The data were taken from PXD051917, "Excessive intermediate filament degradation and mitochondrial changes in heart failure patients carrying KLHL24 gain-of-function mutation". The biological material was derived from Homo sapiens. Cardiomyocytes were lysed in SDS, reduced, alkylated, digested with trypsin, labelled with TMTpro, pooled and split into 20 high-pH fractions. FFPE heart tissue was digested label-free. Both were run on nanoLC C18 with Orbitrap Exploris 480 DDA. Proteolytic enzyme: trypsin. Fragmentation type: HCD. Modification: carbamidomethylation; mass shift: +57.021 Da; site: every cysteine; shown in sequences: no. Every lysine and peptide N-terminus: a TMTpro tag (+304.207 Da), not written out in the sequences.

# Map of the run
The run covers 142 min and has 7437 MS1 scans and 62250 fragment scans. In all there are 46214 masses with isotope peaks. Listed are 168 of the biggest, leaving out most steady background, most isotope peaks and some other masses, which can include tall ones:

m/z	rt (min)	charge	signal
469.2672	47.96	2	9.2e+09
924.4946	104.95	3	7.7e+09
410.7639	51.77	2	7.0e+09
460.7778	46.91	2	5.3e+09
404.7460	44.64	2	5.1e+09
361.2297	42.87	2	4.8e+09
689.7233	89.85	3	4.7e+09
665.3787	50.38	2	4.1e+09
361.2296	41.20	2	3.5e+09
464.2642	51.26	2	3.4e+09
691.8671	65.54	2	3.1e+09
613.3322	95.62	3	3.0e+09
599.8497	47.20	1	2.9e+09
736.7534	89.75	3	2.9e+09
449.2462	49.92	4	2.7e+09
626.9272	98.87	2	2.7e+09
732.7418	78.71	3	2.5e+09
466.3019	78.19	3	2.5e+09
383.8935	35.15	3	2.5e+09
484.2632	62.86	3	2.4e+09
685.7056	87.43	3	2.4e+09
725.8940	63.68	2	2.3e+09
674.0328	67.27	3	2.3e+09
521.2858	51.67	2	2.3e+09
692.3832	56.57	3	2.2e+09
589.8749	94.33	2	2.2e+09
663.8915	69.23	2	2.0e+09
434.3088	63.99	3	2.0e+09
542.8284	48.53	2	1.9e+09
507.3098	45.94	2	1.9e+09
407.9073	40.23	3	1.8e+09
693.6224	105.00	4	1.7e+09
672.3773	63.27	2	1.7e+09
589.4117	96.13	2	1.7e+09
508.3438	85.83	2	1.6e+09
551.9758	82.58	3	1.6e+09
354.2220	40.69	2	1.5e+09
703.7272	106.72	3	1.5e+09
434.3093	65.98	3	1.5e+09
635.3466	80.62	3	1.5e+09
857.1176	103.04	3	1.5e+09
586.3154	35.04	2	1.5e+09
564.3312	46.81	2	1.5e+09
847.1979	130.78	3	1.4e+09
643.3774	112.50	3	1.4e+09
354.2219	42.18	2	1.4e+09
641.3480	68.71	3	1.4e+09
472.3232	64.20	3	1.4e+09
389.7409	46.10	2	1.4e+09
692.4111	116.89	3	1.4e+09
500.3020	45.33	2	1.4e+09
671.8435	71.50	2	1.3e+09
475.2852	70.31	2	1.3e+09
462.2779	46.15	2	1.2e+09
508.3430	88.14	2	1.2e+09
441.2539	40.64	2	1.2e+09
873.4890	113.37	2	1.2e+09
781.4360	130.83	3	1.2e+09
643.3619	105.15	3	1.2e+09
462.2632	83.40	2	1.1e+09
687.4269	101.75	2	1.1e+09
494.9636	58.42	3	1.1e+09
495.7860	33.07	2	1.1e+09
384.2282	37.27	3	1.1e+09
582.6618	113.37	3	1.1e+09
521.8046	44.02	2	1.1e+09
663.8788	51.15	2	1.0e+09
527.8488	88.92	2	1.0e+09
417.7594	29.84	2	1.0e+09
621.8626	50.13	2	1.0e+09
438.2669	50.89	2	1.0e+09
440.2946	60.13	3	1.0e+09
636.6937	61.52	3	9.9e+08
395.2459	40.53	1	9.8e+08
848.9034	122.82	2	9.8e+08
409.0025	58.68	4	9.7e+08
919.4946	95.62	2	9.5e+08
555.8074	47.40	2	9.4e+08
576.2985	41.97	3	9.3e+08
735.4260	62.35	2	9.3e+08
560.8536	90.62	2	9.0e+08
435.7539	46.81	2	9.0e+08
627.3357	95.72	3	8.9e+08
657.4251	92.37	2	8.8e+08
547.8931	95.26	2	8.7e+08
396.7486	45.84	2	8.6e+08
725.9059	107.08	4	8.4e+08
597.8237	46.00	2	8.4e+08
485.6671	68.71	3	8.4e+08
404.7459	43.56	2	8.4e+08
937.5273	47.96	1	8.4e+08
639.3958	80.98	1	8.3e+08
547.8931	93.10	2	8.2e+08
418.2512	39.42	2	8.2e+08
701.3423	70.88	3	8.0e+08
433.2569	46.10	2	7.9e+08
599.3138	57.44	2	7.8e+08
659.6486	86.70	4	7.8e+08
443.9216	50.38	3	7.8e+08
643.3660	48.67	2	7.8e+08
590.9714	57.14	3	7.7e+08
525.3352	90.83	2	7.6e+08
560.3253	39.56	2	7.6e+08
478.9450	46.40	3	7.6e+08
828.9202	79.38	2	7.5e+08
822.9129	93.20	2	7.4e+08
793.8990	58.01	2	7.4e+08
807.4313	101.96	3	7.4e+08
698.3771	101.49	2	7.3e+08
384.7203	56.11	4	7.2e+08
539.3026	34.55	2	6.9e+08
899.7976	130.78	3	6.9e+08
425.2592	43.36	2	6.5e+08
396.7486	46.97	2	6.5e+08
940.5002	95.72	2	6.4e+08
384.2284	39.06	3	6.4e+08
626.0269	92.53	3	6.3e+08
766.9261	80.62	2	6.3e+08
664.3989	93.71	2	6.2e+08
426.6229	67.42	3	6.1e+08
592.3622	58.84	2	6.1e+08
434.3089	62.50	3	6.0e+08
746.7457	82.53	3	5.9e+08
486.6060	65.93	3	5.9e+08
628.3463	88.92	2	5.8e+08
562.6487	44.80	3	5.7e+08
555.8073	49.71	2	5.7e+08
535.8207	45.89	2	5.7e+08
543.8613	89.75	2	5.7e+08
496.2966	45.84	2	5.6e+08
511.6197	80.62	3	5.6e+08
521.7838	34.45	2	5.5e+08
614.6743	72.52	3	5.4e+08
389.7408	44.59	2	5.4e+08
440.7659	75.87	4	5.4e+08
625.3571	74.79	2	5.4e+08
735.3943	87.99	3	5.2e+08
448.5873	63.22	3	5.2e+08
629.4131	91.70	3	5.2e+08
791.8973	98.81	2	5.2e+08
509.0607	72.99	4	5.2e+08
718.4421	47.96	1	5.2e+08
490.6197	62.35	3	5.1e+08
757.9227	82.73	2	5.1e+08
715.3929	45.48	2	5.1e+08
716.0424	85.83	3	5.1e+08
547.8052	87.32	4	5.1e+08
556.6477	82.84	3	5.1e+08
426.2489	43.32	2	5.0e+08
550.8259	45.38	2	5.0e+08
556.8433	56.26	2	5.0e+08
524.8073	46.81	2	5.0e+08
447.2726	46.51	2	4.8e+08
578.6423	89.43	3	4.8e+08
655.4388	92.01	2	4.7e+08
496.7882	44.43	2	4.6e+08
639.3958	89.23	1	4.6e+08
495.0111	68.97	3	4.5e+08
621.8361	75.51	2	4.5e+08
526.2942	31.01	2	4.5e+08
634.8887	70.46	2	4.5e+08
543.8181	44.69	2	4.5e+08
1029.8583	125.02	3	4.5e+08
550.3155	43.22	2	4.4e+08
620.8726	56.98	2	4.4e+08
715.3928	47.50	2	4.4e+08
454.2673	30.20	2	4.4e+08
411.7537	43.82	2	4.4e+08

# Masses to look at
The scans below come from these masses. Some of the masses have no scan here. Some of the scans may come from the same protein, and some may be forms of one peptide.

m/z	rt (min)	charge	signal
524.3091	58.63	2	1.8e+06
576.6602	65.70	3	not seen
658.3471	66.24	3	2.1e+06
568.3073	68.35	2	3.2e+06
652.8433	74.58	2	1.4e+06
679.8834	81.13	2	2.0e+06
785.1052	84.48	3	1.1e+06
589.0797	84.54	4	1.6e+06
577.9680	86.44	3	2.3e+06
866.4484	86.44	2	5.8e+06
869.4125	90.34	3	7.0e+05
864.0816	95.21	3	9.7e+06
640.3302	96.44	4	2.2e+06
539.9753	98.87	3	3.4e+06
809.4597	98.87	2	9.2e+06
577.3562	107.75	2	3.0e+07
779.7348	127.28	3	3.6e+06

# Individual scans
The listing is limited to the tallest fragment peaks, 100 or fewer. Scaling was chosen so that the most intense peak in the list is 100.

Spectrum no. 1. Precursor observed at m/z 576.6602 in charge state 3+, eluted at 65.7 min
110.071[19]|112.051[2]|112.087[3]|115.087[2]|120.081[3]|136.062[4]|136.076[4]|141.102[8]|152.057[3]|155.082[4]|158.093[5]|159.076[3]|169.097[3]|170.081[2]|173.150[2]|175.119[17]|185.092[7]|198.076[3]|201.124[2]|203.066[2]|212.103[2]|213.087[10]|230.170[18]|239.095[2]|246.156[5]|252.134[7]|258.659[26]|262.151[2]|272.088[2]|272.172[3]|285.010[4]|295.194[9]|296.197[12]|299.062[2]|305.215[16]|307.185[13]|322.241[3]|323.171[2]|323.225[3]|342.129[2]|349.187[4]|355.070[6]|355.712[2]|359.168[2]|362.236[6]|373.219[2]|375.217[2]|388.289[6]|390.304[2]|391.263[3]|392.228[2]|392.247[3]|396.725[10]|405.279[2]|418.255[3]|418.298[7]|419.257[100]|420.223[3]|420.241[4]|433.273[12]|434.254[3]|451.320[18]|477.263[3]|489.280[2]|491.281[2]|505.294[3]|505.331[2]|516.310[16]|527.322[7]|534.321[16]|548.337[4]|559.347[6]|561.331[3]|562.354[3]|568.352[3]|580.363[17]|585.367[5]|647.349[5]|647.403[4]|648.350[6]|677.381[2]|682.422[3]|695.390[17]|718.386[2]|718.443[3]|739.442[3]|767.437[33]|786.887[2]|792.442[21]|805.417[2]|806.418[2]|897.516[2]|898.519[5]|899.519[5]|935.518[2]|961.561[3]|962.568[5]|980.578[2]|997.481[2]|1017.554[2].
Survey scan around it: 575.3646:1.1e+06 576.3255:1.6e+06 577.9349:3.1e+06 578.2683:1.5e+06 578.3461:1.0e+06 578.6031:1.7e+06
Explained peaks: 451.320 y_1, 580.363 y_2, 695.390 y_3, 792.442 y_4, 396.725 y_4++, 1017.554 y_7, 362.236 b_1, 419.257 b_2, 516.310 b_3, 767.437 b_6, 935.518 b_8, 562.354 y_2-H2O, 677.381 y_3-H2O, 391.263 a_2, 739.442 a_6, 252.134 int(GPP), 323.171 int(PGPA), 342.129 int(PDE), 349.187 int(GPPP), 420.223 int(PPGPA), 305.215 cleaved tag
Candidates: {"GGPPPGPAPDEK at M+1": "confident"}

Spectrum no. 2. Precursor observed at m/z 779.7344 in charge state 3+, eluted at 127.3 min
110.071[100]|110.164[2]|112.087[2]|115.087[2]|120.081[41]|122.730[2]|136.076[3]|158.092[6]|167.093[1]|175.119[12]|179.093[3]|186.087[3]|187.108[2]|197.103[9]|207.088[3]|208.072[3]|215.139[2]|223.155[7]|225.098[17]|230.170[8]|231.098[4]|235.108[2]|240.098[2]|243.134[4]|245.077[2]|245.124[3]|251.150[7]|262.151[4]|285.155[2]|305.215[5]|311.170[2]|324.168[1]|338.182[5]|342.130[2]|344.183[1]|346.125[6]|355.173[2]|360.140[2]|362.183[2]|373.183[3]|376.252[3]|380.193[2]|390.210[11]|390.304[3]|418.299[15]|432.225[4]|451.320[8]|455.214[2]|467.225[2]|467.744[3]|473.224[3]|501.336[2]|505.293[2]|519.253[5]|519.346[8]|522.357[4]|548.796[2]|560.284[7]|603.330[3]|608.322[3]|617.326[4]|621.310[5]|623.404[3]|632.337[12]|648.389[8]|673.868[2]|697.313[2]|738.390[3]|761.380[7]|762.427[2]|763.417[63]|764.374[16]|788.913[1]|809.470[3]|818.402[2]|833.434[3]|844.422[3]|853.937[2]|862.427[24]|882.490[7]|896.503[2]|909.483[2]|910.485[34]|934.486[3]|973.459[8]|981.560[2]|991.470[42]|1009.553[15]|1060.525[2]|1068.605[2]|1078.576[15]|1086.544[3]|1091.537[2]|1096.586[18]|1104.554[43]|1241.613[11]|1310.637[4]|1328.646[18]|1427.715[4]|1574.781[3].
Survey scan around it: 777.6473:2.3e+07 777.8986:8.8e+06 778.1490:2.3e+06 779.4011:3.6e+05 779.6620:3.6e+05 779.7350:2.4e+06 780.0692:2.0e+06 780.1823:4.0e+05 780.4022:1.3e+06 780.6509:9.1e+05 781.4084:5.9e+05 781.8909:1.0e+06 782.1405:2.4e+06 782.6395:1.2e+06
Explained peaks: 175.119 y_1, 262.151 y_2, 390.210 y_3, 519.253 y_4, 632.337 y_5, 761.380 y_6, 862.427 y_7, 991.470 y_8, 1104.554 y_9, 1241.613 y_10, 621.310 y_10++, 1328.646 y_11, 1427.715 y_12, 1574.781 y_13, 418.299 b_1, 519.346 b_2, 648.389 b_3, 763.417 b_4, 910.485 b_5, 1009.553 b_6, 1096.586 b_7, 617.326 b_8++, 673.868 b_9++, 738.390 b_10++, 788.913 b_11++, 158.092 y_1-NH3, 245.124 y_2-NH3, 373.183 y_3-NH3, 844.422 y_7-H2O, 973.459 y_8-H2O, 1086.544 y_9-H2O, 1310.637 y_11-H2O, 501.336 b_2-H2O, 1078.576 b_7-H2O, 608.322 b_8-H2O++, 390.304 a_1, 882.490 a_5, 981.560 a_6, 187.108 int(VS), 197.103 int(SH-CO), 207.088 int(SH-H2O), 215.139 int(LE-CO), 223.155 int(HL-CO), 225.098 int(SH), 231.098 int(TE), 243.134 int(LE), 245.077 int(ED), 251.150 int(HL), 324.168 int(VSH), 338.182 int(SHL), 342.130 int(ETE-H2O), 344.183 int(LET), 346.125 int(TED), 360.140 int(ETE), 362.183 int(HLE-H2O), 380.193 int(HLE), 467.225 int(SHLE), 473.224 int(LETE), 110.071 imm H, 112.087 imm R-NH3, 120.081 imm F, 305.215 cleaved tag
Candidates: {"LTEDFVSHLETELEQSR": "confident"}

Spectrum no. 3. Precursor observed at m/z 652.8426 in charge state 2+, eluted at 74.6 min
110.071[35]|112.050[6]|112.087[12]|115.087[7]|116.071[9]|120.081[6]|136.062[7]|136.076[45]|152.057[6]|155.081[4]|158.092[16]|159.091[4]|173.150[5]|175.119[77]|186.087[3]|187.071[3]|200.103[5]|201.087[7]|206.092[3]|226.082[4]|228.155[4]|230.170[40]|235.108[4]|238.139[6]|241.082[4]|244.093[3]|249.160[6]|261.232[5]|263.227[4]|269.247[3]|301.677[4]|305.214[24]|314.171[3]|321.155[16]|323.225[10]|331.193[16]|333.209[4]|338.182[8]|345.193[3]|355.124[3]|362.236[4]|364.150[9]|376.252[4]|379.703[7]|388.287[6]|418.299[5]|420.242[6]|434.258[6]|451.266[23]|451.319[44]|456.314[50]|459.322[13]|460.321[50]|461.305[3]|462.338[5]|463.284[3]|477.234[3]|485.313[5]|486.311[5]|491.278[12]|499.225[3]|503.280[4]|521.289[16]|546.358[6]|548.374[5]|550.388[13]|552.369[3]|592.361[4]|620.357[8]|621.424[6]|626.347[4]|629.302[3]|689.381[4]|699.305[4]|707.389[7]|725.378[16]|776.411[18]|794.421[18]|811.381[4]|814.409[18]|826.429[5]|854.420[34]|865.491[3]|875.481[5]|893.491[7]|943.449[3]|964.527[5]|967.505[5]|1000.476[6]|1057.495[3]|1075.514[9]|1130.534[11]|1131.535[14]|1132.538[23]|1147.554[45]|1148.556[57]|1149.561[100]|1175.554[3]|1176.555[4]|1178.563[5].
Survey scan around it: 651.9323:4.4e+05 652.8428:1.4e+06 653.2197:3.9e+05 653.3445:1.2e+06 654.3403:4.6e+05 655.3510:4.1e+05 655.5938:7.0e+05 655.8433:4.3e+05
Explained peaks: 175.119 y_1, 338.182 y_2, 451.266 y_3, 814.409 y_6, 943.449 y_7, 362.236 b_1, 491.278 b_2, 725.378 b_4, 854.420 b_5, 967.505 b_6, 158.092 y_1-NH3, 321.155 y_2-NH3, 463.284 a_2, 626.347 a_3, 826.429 a_5, 314.171 int(AEL), 364.150 int(EYA), 477.234 int(YAEL), 112.087 imm R-NH3, 136.076 imm Y, 305.214 cleaved tag
Candidates: {"GEYAELYR": "confident"}

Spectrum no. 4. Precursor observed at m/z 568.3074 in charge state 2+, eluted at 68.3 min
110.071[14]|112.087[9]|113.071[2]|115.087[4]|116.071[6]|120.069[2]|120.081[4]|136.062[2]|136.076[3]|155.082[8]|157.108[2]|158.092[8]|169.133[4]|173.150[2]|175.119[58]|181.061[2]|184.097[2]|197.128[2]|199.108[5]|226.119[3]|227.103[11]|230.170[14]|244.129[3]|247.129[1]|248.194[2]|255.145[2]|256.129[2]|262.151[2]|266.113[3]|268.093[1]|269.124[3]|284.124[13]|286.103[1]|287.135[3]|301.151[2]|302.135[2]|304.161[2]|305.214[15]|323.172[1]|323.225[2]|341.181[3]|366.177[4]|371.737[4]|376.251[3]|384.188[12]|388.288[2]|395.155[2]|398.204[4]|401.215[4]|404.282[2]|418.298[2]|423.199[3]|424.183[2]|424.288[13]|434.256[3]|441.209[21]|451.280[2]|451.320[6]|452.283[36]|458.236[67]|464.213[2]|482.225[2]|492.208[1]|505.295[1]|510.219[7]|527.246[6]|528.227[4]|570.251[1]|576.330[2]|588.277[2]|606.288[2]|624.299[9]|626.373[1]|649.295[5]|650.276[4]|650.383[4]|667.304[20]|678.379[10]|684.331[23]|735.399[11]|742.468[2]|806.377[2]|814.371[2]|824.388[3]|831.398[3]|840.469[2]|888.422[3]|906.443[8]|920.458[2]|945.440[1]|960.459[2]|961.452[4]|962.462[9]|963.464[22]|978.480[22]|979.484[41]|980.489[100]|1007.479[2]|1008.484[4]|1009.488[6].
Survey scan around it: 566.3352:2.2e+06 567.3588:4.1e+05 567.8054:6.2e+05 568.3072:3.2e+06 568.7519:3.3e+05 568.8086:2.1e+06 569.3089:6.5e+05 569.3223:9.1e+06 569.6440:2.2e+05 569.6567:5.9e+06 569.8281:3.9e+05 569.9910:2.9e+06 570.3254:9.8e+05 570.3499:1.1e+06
Explained peaks: 175.119 y_1, 304.161 y_2, 401.215 y_3, 458.236 y_4, 684.331 y_6, 452.283 b_1, 678.379 b_3, 735.399 b_4, 157.108 y_1-H2O, 158.092 y_1-NH3, 287.135 y_2-NH3, 384.188 y_3-NH3, 441.209 y_4-NH3, 570.251 y_5-NH3, 667.304 y_6-NH3, 424.288 a_1, 650.383 a_3, 266.113 int(PEG-H2O), 284.124 int(PEG), 510.219 int(PEGPE), 112.087 imm R-NH3, 120.081 imm F, 305.214 cleaved tag
Candidates: {"FPEGPER": "confident"}

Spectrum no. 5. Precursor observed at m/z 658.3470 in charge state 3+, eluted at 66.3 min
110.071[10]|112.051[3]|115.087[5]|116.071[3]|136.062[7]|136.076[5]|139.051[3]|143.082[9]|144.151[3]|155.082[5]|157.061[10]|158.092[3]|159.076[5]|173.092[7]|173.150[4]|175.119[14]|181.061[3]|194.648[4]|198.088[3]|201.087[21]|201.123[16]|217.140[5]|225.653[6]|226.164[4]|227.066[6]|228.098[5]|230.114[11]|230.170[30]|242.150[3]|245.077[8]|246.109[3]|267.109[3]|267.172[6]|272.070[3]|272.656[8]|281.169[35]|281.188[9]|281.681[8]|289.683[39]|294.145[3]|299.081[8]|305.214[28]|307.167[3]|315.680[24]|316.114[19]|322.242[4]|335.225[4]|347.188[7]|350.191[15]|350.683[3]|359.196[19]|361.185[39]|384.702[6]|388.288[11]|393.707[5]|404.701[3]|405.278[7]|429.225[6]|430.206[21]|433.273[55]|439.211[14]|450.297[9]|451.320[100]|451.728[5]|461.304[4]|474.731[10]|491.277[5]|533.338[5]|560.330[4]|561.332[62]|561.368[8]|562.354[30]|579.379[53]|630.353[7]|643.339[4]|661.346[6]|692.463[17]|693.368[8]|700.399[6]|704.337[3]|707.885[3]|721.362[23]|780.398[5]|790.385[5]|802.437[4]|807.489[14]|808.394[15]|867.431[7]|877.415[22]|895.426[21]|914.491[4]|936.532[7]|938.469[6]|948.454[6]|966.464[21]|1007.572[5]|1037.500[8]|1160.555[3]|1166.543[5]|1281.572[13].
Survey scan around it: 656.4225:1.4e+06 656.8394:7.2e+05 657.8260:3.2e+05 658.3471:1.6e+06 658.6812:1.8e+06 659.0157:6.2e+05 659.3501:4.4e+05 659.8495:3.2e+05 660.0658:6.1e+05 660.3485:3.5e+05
Explained peaks: 451.320 y_1, 226.164 y_1++, 579.379 y_2, 692.463 y_3, 807.489 y_4, 936.532 y_5, 1007.572 y_6, 433.273 b_1, 561.332 b_2, 721.362 b_3, 808.394 b_4, 895.426 b_5, 966.464 b_6, 1037.500 b_7, 1166.543 b_8, 1281.572 b_9, 561.368 y_2-H2O, 562.354 y_2-NH3, 281.681 y_2-NH3++, 704.337 b_3-NH3, 790.385 b_4-H2O, 877.415 b_5-H2O, 948.454 b_6-H2O, 405.278 a_1, 533.338 a_2, 693.368 a_3, 780.398 a_4, 867.431 a_5, 938.469 a_6, 115.087 int(AA-CO), 143.082 int(AA), 159.076 int(SA), 173.092 int(AE-CO), 201.087 int(AE), 227.066 int(ED-H2O), 228.098 int(SSA-H2O), 230.114 int(SAA), 242.150 int(LQ), 245.077 int(ED), 246.109 int(SSA), 316.114 int(AED), 305.214 cleaved tag
Candidates: {"QQCSSAAEDLQK": "confident"}

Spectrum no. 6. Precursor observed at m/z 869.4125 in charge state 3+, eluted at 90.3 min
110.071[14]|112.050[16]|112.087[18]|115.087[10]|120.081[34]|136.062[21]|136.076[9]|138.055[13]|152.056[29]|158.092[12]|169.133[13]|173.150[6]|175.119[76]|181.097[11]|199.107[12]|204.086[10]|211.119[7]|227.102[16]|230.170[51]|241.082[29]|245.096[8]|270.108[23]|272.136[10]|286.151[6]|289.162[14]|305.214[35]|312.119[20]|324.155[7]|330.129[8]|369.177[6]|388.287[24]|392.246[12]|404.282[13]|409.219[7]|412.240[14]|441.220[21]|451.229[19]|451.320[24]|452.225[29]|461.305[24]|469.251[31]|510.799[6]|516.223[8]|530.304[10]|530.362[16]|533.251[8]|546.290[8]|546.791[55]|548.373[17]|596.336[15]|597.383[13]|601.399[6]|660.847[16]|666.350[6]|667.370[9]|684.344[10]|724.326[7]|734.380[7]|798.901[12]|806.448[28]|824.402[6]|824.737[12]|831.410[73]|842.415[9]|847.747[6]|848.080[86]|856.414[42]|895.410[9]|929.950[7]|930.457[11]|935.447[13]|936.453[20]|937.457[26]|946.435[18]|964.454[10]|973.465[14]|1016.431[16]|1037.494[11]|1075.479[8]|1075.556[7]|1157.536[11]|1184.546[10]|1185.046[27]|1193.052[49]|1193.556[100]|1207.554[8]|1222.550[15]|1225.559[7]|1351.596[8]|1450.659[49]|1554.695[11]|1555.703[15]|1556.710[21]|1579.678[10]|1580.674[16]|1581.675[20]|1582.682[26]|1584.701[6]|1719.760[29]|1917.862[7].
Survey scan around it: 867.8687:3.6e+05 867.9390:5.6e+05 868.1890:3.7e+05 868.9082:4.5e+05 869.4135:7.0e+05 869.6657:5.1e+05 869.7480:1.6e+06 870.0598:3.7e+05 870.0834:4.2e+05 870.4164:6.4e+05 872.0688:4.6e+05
Explained peaks: 175.119 y_1, 289.162 y_2, 533.251 y_4, 895.410 y_7, 392.246 b_1, 596.336 b_3, 667.370 b_4, 412.240 b_5++, 546.791 b_8++, 660.847 b_10++, 734.380 b_11++, 798.901 b_12++, 856.414 b_13++, 929.950 b_14++, 973.465 b_15++, 1037.494 b_16++, 158.092 y_1-NH3, 272.136 y_2-NH3, 469.251 y_4-CH4SO, 516.223 y_4-NH3, 684.344 y_6-CH4SO, 831.410 y_7-CH4SO, 946.435 y_8-CH4SO, 1075.479 y_9-CH4SO, 1222.550 y_10-CH4SO, 1351.596 y_11-CH4SO, 1450.659 y_12-CH4SO, 1719.760 y_15-CH4SO, 806.448 b_5-NH3, 1075.556 b_8-NH3, 964.454 b_15-H2O++, 1207.554 b_19-H2O++, 848.080 prec-CH4SO+++, 270.108 int(PGD), 369.177 int(PGDV), 112.087 imm R-NH3, 120.081 imm F, 305.214 cleaved tag, 930.457 b_14++ iso1
Candidates: {"SGFARPGDVEFEDFSQPM[Oxidation]NR": "confident"}

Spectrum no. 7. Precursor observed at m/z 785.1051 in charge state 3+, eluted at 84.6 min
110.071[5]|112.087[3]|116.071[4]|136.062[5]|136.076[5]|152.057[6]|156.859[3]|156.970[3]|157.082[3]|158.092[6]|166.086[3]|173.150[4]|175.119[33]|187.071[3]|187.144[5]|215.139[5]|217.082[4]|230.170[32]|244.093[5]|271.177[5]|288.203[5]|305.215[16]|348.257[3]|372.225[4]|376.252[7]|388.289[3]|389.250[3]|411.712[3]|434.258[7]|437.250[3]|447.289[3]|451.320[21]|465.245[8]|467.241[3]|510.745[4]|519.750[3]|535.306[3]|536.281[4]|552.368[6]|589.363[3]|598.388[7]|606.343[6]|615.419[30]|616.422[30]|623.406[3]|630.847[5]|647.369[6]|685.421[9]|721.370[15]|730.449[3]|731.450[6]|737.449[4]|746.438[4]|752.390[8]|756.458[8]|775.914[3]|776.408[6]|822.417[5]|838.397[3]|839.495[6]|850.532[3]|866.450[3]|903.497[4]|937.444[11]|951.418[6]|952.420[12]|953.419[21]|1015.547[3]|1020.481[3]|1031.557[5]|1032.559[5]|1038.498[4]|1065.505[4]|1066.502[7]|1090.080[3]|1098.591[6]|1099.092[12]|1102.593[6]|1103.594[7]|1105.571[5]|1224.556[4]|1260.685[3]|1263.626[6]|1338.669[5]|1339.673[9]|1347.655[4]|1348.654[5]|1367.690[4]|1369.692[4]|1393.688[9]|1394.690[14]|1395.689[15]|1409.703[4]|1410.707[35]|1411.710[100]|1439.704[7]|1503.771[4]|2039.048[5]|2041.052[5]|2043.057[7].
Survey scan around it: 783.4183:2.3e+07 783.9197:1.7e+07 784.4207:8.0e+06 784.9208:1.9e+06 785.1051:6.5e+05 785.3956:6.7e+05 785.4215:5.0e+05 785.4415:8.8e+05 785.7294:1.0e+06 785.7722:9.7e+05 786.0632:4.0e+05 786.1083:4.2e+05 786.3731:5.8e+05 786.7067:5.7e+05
Explained peaks: 451.320 y_1, 552.368 y_2, 623.406 y_3, 737.449 y_4, 850.532 y_5, 376.252 b_1, 447.289 b_2, 1260.685 b_9, 630.847 b_9++, 1503.771 b_11, 752.390 b_11++, 1015.547 b_7-NH3, 348.257 a_1, 112.087 imm R-NH3, 305.215 cleaved tag
Candidates: {"AAQTAERLDQDINATK": "probable"}
Probable second peptide in the scan: ETADTDTADQVM[Oxidation]ASFK, 3+, precursor 785.39. Ions: 535.306 b_2, 598.388 y_2, 606.343 b_3, 685.421 y_3, 721.370 b_4, 756.458 y_4, 822.417 b_5, 903.497 y_5, 937.444 b_6, 1038.498 b_7, 1224.556 b_9

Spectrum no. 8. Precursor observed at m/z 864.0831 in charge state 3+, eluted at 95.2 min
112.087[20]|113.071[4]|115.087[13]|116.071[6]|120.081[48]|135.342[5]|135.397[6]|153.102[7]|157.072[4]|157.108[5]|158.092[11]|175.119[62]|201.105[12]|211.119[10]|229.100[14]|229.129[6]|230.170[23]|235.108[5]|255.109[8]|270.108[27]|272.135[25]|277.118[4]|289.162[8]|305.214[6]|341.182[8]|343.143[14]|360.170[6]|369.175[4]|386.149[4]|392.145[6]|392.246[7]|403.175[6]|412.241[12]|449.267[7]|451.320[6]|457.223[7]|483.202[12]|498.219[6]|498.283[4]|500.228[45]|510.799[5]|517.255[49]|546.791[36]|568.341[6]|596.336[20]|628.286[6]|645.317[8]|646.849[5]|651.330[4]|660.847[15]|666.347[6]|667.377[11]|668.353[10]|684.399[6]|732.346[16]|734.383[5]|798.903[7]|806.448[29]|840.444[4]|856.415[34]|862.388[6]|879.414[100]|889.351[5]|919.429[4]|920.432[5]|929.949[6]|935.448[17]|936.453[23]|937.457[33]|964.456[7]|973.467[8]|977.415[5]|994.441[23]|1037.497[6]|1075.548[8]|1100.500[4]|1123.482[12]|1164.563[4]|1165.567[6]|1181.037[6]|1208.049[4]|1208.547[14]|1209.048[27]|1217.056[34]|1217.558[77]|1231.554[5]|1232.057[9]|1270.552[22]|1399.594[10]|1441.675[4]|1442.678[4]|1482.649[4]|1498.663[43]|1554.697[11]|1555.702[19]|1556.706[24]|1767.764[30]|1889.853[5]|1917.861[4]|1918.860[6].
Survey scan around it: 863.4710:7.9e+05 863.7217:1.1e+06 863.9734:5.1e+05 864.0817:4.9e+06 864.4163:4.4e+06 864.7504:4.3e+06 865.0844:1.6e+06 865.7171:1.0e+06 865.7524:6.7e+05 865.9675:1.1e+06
Compared with scan 6, this peptide measures about 15.99 Da lighter. The peaks in common include scan 6's b_11++, b_12++, b_13++, b_14++, b_15++, b_16++, y_1 and y_2. Shifted by that mass: that scan's y_4 to 517.255, y_7 to 879.414.
Explained peaks: 175.119 y_1, 289.162 y_2, 517.255 y_4, 645.317 y_5, 732.346 y_6, 879.414 y_7, 994.441 y_8, 1123.482 y_9, 1270.552 y_10, 1399.594 y_11, 1498.663 y_12, 1767.764 y_15, 392.246 b_1, 449.267 b_2, 596.336 b_3, 667.377 b_4, 412.241 b_5++, 546.791 b_8++, 660.847 b_10++, 734.383 b_11++, 798.903 b_12++, 856.415 b_13++, 929.949 b_14++, 973.467 b_15++, 1037.497 b_16++, 157.108 y_1-H2O, 158.092 y_1-NH3, 272.135 y_2-NH3, 403.175 y_3-NH3, 500.228 y_4-NH3, 628.286 y_5-NH3, 862.388 y_7-NH3, 977.415 y_8-NH3, 806.448 b_5-NH3, 1075.548 b_8-NH3, 964.456 b_15-H2O++, 568.341 a_3, 201.105 int(PM-CO), 229.100 int(PM), 235.108 int(FS), 270.108 int(PGD), 277.118 int(EF), 343.143 int(PMN), 369.175 int(PGDV), 392.145 int(FED), 498.219 int(PGDVE), 112.087 imm R-NH3, 120.081 imm F, 305.214 cleaved tag
Candidates: {"SGFARPGDVEFEDFSQPMNR": "confident"}

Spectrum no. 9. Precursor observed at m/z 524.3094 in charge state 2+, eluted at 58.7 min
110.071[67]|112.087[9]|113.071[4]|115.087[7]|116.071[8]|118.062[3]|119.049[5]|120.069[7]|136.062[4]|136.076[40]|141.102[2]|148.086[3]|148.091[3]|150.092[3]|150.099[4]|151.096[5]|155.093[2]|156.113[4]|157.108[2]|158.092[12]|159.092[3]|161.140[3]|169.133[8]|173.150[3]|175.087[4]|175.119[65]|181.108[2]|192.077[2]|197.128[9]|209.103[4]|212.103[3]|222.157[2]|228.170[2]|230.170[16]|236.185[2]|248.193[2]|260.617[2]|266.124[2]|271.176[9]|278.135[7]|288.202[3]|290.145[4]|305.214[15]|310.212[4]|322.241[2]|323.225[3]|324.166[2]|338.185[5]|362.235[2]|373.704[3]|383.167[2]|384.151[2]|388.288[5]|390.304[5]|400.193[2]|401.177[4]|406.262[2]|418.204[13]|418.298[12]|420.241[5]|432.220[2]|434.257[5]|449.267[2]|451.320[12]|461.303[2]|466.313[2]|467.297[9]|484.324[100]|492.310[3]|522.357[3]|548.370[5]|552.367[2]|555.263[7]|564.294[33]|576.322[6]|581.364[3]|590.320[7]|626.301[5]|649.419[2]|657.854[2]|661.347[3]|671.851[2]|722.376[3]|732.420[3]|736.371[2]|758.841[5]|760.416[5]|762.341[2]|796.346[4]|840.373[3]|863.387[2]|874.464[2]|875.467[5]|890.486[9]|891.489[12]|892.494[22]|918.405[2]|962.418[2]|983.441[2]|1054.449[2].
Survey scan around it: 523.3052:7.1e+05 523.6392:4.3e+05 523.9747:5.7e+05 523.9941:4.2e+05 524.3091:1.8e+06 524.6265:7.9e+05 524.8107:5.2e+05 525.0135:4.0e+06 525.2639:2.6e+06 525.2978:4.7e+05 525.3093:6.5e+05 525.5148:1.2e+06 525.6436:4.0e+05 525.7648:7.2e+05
Explained peaks: 175.119 y_1, 288.202 y_2, 484.324 y_4, 362.235 b_1, 449.267 b_2, 564.294 b_3, 661.347 b_4, 760.416 b_5, 157.108 y_1-H2O, 158.092 y_1-NH3, 271.176 y_2-NH3, 466.313 y_4-H2O, 467.297 y_4-NH3, 732.420 a_5, 310.212 int(PVL), 112.087 imm R-NH3, 305.214 cleaved tag
Candidates: {"GSDPVLR": "likely"}
Probable second peptide in the scan: IYPSREEYEAHQDR, 4+, precursor 525.01. Ions: 290.145 y_2, 418.204 y_3, 555.263 y_4, 581.364 b_2, 626.301 y_5, 918.405 y_7

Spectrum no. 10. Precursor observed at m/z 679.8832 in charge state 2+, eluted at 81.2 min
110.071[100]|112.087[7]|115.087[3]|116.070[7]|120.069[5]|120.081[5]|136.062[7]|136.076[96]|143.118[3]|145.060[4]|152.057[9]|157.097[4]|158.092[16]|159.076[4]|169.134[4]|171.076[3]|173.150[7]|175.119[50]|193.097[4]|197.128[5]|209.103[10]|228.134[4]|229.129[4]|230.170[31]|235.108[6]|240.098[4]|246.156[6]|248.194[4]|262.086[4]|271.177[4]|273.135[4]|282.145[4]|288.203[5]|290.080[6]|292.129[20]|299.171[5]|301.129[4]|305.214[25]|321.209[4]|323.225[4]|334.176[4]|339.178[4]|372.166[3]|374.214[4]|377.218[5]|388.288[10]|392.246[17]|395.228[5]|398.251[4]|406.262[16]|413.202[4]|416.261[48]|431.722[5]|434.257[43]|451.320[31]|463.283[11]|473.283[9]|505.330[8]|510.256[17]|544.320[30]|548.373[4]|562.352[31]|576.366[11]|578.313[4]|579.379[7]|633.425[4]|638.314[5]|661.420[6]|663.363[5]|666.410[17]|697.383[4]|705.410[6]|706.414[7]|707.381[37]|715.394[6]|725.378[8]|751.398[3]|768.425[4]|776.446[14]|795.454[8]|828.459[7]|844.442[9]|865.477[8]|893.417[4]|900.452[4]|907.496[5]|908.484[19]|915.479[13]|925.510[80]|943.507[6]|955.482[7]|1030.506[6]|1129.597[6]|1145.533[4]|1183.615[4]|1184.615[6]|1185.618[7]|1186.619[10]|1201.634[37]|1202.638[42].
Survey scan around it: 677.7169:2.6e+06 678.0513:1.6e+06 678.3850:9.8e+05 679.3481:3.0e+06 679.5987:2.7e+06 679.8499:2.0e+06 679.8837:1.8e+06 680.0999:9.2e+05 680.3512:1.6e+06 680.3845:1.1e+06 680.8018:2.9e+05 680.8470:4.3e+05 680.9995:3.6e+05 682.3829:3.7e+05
Explained peaks: 175.119 y_1, 288.203 y_2, 416.261 y_3, 828.459 y_7, 925.510 y_8, 434.257 b_1, 715.394 b_4, 943.507 b_6, 158.092 y_1-NH3, 271.177 y_2-NH3, 398.251 y_3-H2O, 907.496 y_8-H2O, 908.484 y_8-NH3, 697.383 b_4-H2O, 406.262 a_1, 282.145 int(PPS), 395.228 int(PPSL), 413.202 int(PSLD), 510.256 int(PPSLD), 638.314 int(PPSLDQ), 112.087 imm R-NH3, 305.214 cleaved tag
Candidates: {"EPPSLDQLR": "confident"}
Probable second peptide in the scan: SLGVDMDDKDDAHYAVQAR, 4+, precursor 679.35. Ions: 246.156 y_2, 374.214 y_3, 473.283 y_4, 505.330 b_2, 544.320 y_5, 562.352 b_3, 661.420 b_4, 707.381 y_6, 776.446 b_5, 844.442 y_7, 915.479 y_8, 1030.506 y_9, 1145.533 y_10

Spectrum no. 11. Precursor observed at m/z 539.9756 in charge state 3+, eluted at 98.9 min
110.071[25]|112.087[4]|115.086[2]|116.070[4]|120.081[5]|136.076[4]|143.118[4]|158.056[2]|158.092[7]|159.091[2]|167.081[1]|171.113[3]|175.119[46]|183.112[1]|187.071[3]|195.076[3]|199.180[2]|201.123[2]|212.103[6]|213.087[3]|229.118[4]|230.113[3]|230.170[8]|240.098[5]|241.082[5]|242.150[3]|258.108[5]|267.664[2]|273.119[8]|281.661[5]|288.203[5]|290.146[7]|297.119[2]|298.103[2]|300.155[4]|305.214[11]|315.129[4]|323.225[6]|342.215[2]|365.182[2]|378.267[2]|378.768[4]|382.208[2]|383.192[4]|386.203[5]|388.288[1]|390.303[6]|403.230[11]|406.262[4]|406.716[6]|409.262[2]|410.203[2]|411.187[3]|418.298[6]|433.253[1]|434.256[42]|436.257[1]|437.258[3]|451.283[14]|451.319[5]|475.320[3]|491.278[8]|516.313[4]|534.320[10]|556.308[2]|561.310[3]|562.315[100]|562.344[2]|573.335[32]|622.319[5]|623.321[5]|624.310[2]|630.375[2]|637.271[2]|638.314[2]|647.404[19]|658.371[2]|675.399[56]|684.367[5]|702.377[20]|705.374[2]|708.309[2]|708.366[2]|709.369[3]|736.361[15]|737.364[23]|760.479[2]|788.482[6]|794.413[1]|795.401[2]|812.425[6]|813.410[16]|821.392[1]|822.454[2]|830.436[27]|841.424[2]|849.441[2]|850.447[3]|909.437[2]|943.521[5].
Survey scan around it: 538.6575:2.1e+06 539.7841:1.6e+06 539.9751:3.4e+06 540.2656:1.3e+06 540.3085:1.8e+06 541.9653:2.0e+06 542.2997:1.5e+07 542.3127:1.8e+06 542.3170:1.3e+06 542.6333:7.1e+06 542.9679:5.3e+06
Explained peaks: 175.119 y_1, 290.146 y_2, 403.230 y_3, 516.313 y_4, 573.335 y_5, 702.377 y_6, 830.436 y_7, 943.521 y_8, 434.256 b_1, 562.315 b_2, 675.399 b_3, 788.482 b_4, 158.092 y_1-NH3, 273.119 y_2-NH3, 386.203 y_3-NH3, 556.308 y_5-NH3, 684.367 y_6-H2O, 812.425 y_7-H2O, 813.410 y_7-NH3, 406.716 y_7-H2O++, 658.371 b_3-NH3, 406.262 a_1, 534.320 a_2, 647.404 a_3, 143.118 int(GL-CO), 171.113 int(GL), 187.071 int(EG), 201.123 int(LD-CO), 229.118 int(LD), 230.113 int(QE-CO), 240.098 int(QE-H2O), 242.150 int(QL), 258.108 int(QE), 297.119 int(QEG-H2O), 300.155 int(EGL), 315.129 int(QEG), 112.087 imm R-NH3, 305.214 cleaved tag
Candidates: {"EQLIQEGLLDR": "confident"}

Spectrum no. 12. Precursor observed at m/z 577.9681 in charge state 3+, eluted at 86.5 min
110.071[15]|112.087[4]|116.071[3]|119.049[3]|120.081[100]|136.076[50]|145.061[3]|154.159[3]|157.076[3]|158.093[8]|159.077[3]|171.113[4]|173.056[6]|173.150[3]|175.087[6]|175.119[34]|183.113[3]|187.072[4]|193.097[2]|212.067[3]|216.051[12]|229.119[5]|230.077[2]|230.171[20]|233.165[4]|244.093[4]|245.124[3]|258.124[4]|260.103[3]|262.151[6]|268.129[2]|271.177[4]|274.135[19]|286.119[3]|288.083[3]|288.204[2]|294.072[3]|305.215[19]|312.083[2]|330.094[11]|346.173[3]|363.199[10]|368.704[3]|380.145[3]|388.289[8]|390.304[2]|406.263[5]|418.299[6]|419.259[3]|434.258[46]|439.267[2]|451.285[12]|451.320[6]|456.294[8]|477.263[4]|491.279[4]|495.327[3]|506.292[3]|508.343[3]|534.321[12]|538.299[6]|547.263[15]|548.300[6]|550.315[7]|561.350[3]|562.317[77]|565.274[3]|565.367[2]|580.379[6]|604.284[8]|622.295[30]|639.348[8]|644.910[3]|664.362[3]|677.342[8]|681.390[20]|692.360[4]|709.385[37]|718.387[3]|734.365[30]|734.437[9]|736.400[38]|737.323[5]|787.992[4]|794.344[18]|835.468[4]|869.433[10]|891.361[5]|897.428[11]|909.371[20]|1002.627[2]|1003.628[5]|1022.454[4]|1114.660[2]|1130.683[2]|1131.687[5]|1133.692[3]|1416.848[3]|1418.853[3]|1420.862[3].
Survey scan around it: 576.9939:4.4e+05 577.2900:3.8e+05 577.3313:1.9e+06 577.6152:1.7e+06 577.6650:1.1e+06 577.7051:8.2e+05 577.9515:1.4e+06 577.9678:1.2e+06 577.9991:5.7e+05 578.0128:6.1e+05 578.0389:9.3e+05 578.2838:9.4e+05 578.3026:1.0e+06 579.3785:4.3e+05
Explained peaks: 175.119 y_1, 288.204 y_2, 538.299 y_4, 639.348 y_5, 736.400 y_6, 368.704 y_6++, 835.468 y_7, 434.258 b_1, 491.279 b_2, 548.300 b_3, 677.342 b_4, 734.365 b_5, 897.428 b_6, 158.093 y_1-NH3, 271.177 y_2-NH3, 718.387 y_6-H2O, 406.263 a_1, 869.433 a_6, 244.093 int(GGE), 112.087 imm R-NH3, 136.076 imm Y, 305.215 cleaved tag
Candidates: {"EGGEGYVPTSYLR": "confident"}

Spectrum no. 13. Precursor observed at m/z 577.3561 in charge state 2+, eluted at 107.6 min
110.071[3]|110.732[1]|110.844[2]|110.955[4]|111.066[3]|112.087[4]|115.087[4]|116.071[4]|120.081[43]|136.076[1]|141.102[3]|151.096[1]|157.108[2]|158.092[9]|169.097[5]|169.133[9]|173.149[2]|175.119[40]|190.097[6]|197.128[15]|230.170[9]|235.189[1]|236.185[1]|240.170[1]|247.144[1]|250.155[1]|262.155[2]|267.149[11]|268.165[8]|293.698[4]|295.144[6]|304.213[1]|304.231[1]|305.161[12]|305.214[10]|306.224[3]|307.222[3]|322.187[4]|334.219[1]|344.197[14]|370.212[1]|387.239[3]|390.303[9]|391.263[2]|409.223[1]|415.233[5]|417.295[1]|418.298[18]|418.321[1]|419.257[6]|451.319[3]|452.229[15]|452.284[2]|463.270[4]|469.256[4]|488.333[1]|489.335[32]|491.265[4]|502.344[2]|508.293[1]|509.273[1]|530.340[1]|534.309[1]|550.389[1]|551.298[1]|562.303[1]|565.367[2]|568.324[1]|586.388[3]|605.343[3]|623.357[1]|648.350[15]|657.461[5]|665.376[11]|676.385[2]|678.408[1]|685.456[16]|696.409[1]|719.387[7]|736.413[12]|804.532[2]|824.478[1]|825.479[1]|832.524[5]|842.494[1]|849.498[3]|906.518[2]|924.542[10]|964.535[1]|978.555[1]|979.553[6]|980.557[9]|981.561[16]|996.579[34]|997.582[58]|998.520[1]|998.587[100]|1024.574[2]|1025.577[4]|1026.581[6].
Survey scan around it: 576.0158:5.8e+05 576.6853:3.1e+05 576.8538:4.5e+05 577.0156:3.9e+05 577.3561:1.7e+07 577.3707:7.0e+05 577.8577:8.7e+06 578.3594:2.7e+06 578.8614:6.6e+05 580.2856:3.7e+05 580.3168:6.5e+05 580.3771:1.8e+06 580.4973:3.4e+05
Explained peaks: 175.119 y_1, 322.187 y_2, 469.256 y_3, 568.324 y_4, 665.376 y_5, 736.413 y_6, 418.298 b_1, 489.335 b_2, 586.388 b_3, 685.456 b_4, 832.524 b_5, 157.108 y_1-H2O, 158.092 y_1-NH3, 305.161 y_2-NH3, 452.229 y_3-NH3, 551.298 y_4-NH3, 648.350 y_5-NH3, 719.387 y_6-NH3, 390.303 a_1, 657.461 a_4, 804.532 a_5, 268.165 int(APV), 344.197 int(PVF), 415.233 int(APVF), 491.265 int(PVFF), 112.087 imm R-NH3, 120.081 imm F, 305.214 cleaved tag
Candidates: {"IAPVFFR": "confident"}

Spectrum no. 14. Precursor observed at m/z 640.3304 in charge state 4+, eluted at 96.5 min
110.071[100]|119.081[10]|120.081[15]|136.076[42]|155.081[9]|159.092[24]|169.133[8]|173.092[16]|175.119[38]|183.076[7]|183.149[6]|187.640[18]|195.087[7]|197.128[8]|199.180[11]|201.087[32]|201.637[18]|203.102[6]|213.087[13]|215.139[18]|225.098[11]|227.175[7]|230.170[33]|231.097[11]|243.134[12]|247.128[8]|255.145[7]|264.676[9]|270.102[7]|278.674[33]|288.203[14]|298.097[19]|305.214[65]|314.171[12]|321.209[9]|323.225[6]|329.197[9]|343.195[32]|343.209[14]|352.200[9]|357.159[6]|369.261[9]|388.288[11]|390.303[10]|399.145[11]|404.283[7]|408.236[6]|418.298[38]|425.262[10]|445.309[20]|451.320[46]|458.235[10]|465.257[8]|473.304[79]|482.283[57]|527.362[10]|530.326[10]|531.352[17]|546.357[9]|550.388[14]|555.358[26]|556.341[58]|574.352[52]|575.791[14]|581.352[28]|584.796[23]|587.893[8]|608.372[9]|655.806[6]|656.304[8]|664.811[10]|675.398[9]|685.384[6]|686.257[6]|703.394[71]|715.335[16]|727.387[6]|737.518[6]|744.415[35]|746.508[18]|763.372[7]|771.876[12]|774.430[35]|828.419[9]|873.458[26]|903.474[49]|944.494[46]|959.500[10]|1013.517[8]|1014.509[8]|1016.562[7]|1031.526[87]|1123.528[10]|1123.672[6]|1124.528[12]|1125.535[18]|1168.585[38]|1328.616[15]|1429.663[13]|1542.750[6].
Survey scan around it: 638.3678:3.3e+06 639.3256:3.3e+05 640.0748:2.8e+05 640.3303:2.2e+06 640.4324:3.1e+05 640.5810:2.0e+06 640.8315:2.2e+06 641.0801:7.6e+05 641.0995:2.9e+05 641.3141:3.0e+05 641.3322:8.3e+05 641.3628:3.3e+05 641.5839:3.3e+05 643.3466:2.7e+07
Explained peaks: 175.119 y_1, 288.203 y_2, 425.262 y_3, 482.283 y_4, 581.352 y_5, 744.415 y_6, 873.458 y_7, 944.494 y_8, 1031.526 y_9, 1168.585 y_10, 584.796 y_10++, 1328.616 y_11, 664.811 y_11++, 1429.663 y_12, 715.335 y_12++, 1542.750 y_13, 771.876 y_13++, 828.419 y_14++, 473.304 b_2, 574.352 b_3, 703.394 b_4, 774.430 b_5, 903.474 b_6, 1016.562 b_7, 408.236 y_3-NH3, 465.257 y_4-NH3, 727.387 y_6-NH3, 1013.517 y_9-H2O, 1014.509 y_9-NH3, 575.791 y_10-H2O++, 655.806 y_11-H2O++, 656.304 y_11-NH3++, 556.341 b_3-H2O, 685.384 b_4-H2O, 445.309 a_2, 546.357 a_3, 675.398 a_4, 155.081 int(AT-H2O), 173.092 int(AT), 183.076 int(EA-H2O), 195.087 int(GH), 197.128 int(LT-H2O), 199.180 int(LL-CO), 201.087 int(EA), 203.102 int(TE-CO), 213.087 int(TE-H2O), 215.139 int(LT), 225.098 int(HS), 227.175 int(LL), 231.097 int(TE), 243.134 int(EL), 270.102 int(CH-CO), 298.097 int(CH), 314.171 int(AEL), 399.145 int(TCH), 110.071 imm H, 136.076 imm Y, 305.214 cleaved tag
Candidates: {"PATEAELLTCHSAEYVGHLR": "confident"}

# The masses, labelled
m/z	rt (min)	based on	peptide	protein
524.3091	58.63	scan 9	GSDPVLR (uncertain)	SIX5, if the peptide is right
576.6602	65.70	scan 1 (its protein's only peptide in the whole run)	GGPPPGPAPDEK at M+1	LENG1 (rests on one peptide)
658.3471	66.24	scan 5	QQCSSAAEDLQK	EVI5L
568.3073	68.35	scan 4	FPEGPER	HDAC6 (or a close relative)
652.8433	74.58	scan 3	GEYAELYR	SIX5
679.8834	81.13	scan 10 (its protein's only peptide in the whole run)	EPPSLDQLR	LENG1 (rests on one peptide)
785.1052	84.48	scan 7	AAQTAERLDQDINATK	TRIP10
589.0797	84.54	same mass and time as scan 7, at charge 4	AAQTAERLDQDINATK	TRIP10
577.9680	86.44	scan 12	EGGEGYVPTSYLR	TRIP10
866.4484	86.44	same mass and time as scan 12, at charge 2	EGGEGYVPTSYLR	TRIP10
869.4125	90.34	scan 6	SGFARPGDVEFEDFSQPM[Oxidation]NR	TRIP10
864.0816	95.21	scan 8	SGFARPGDVEFEDFSQPMNR	TRIP10
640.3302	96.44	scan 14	PATEAELLTCHSAEYVGHLR	HDAC6
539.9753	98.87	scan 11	EQLIQEGLLDR	HDAC6
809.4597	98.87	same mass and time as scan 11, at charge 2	EQLIQEGLLDR	HDAC6
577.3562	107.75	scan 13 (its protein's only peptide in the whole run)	IAPVFFR	HIBCH (rests on one peptide)
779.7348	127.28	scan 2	LTEDFVSHLETELEQSR	EVI5L

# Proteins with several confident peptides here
- Scans 1 and 10: 2 peptides of Leukocyte receptor cluster member 1 (LENG1, Q96BZ8). These scans cover residues 138-149 and 192-200 of its 264 residues.
- Scans 2 and 5: 2 peptides of EVI5-like protein (EVI5L, Q96CN4). These scans cover residues 424-435 and 452-468 of its 794 residues.
- Scans 4, 11 and 14: 3 peptides of Protein deacetylase HDAC6 (HDAC6, Q9UBN7). These scans cover residues 105-111, 117-127 and 530-549 of its 1215 residues. 1 of the peptides could also come from a close relative.
- Scans 6, 7, 8 and 12: 3 peptides of Cdc42-interacting protein 4 (TRIP10, Q15642). These scans cover residues 151-166, 274-293 and 585-597 of its 601 residues.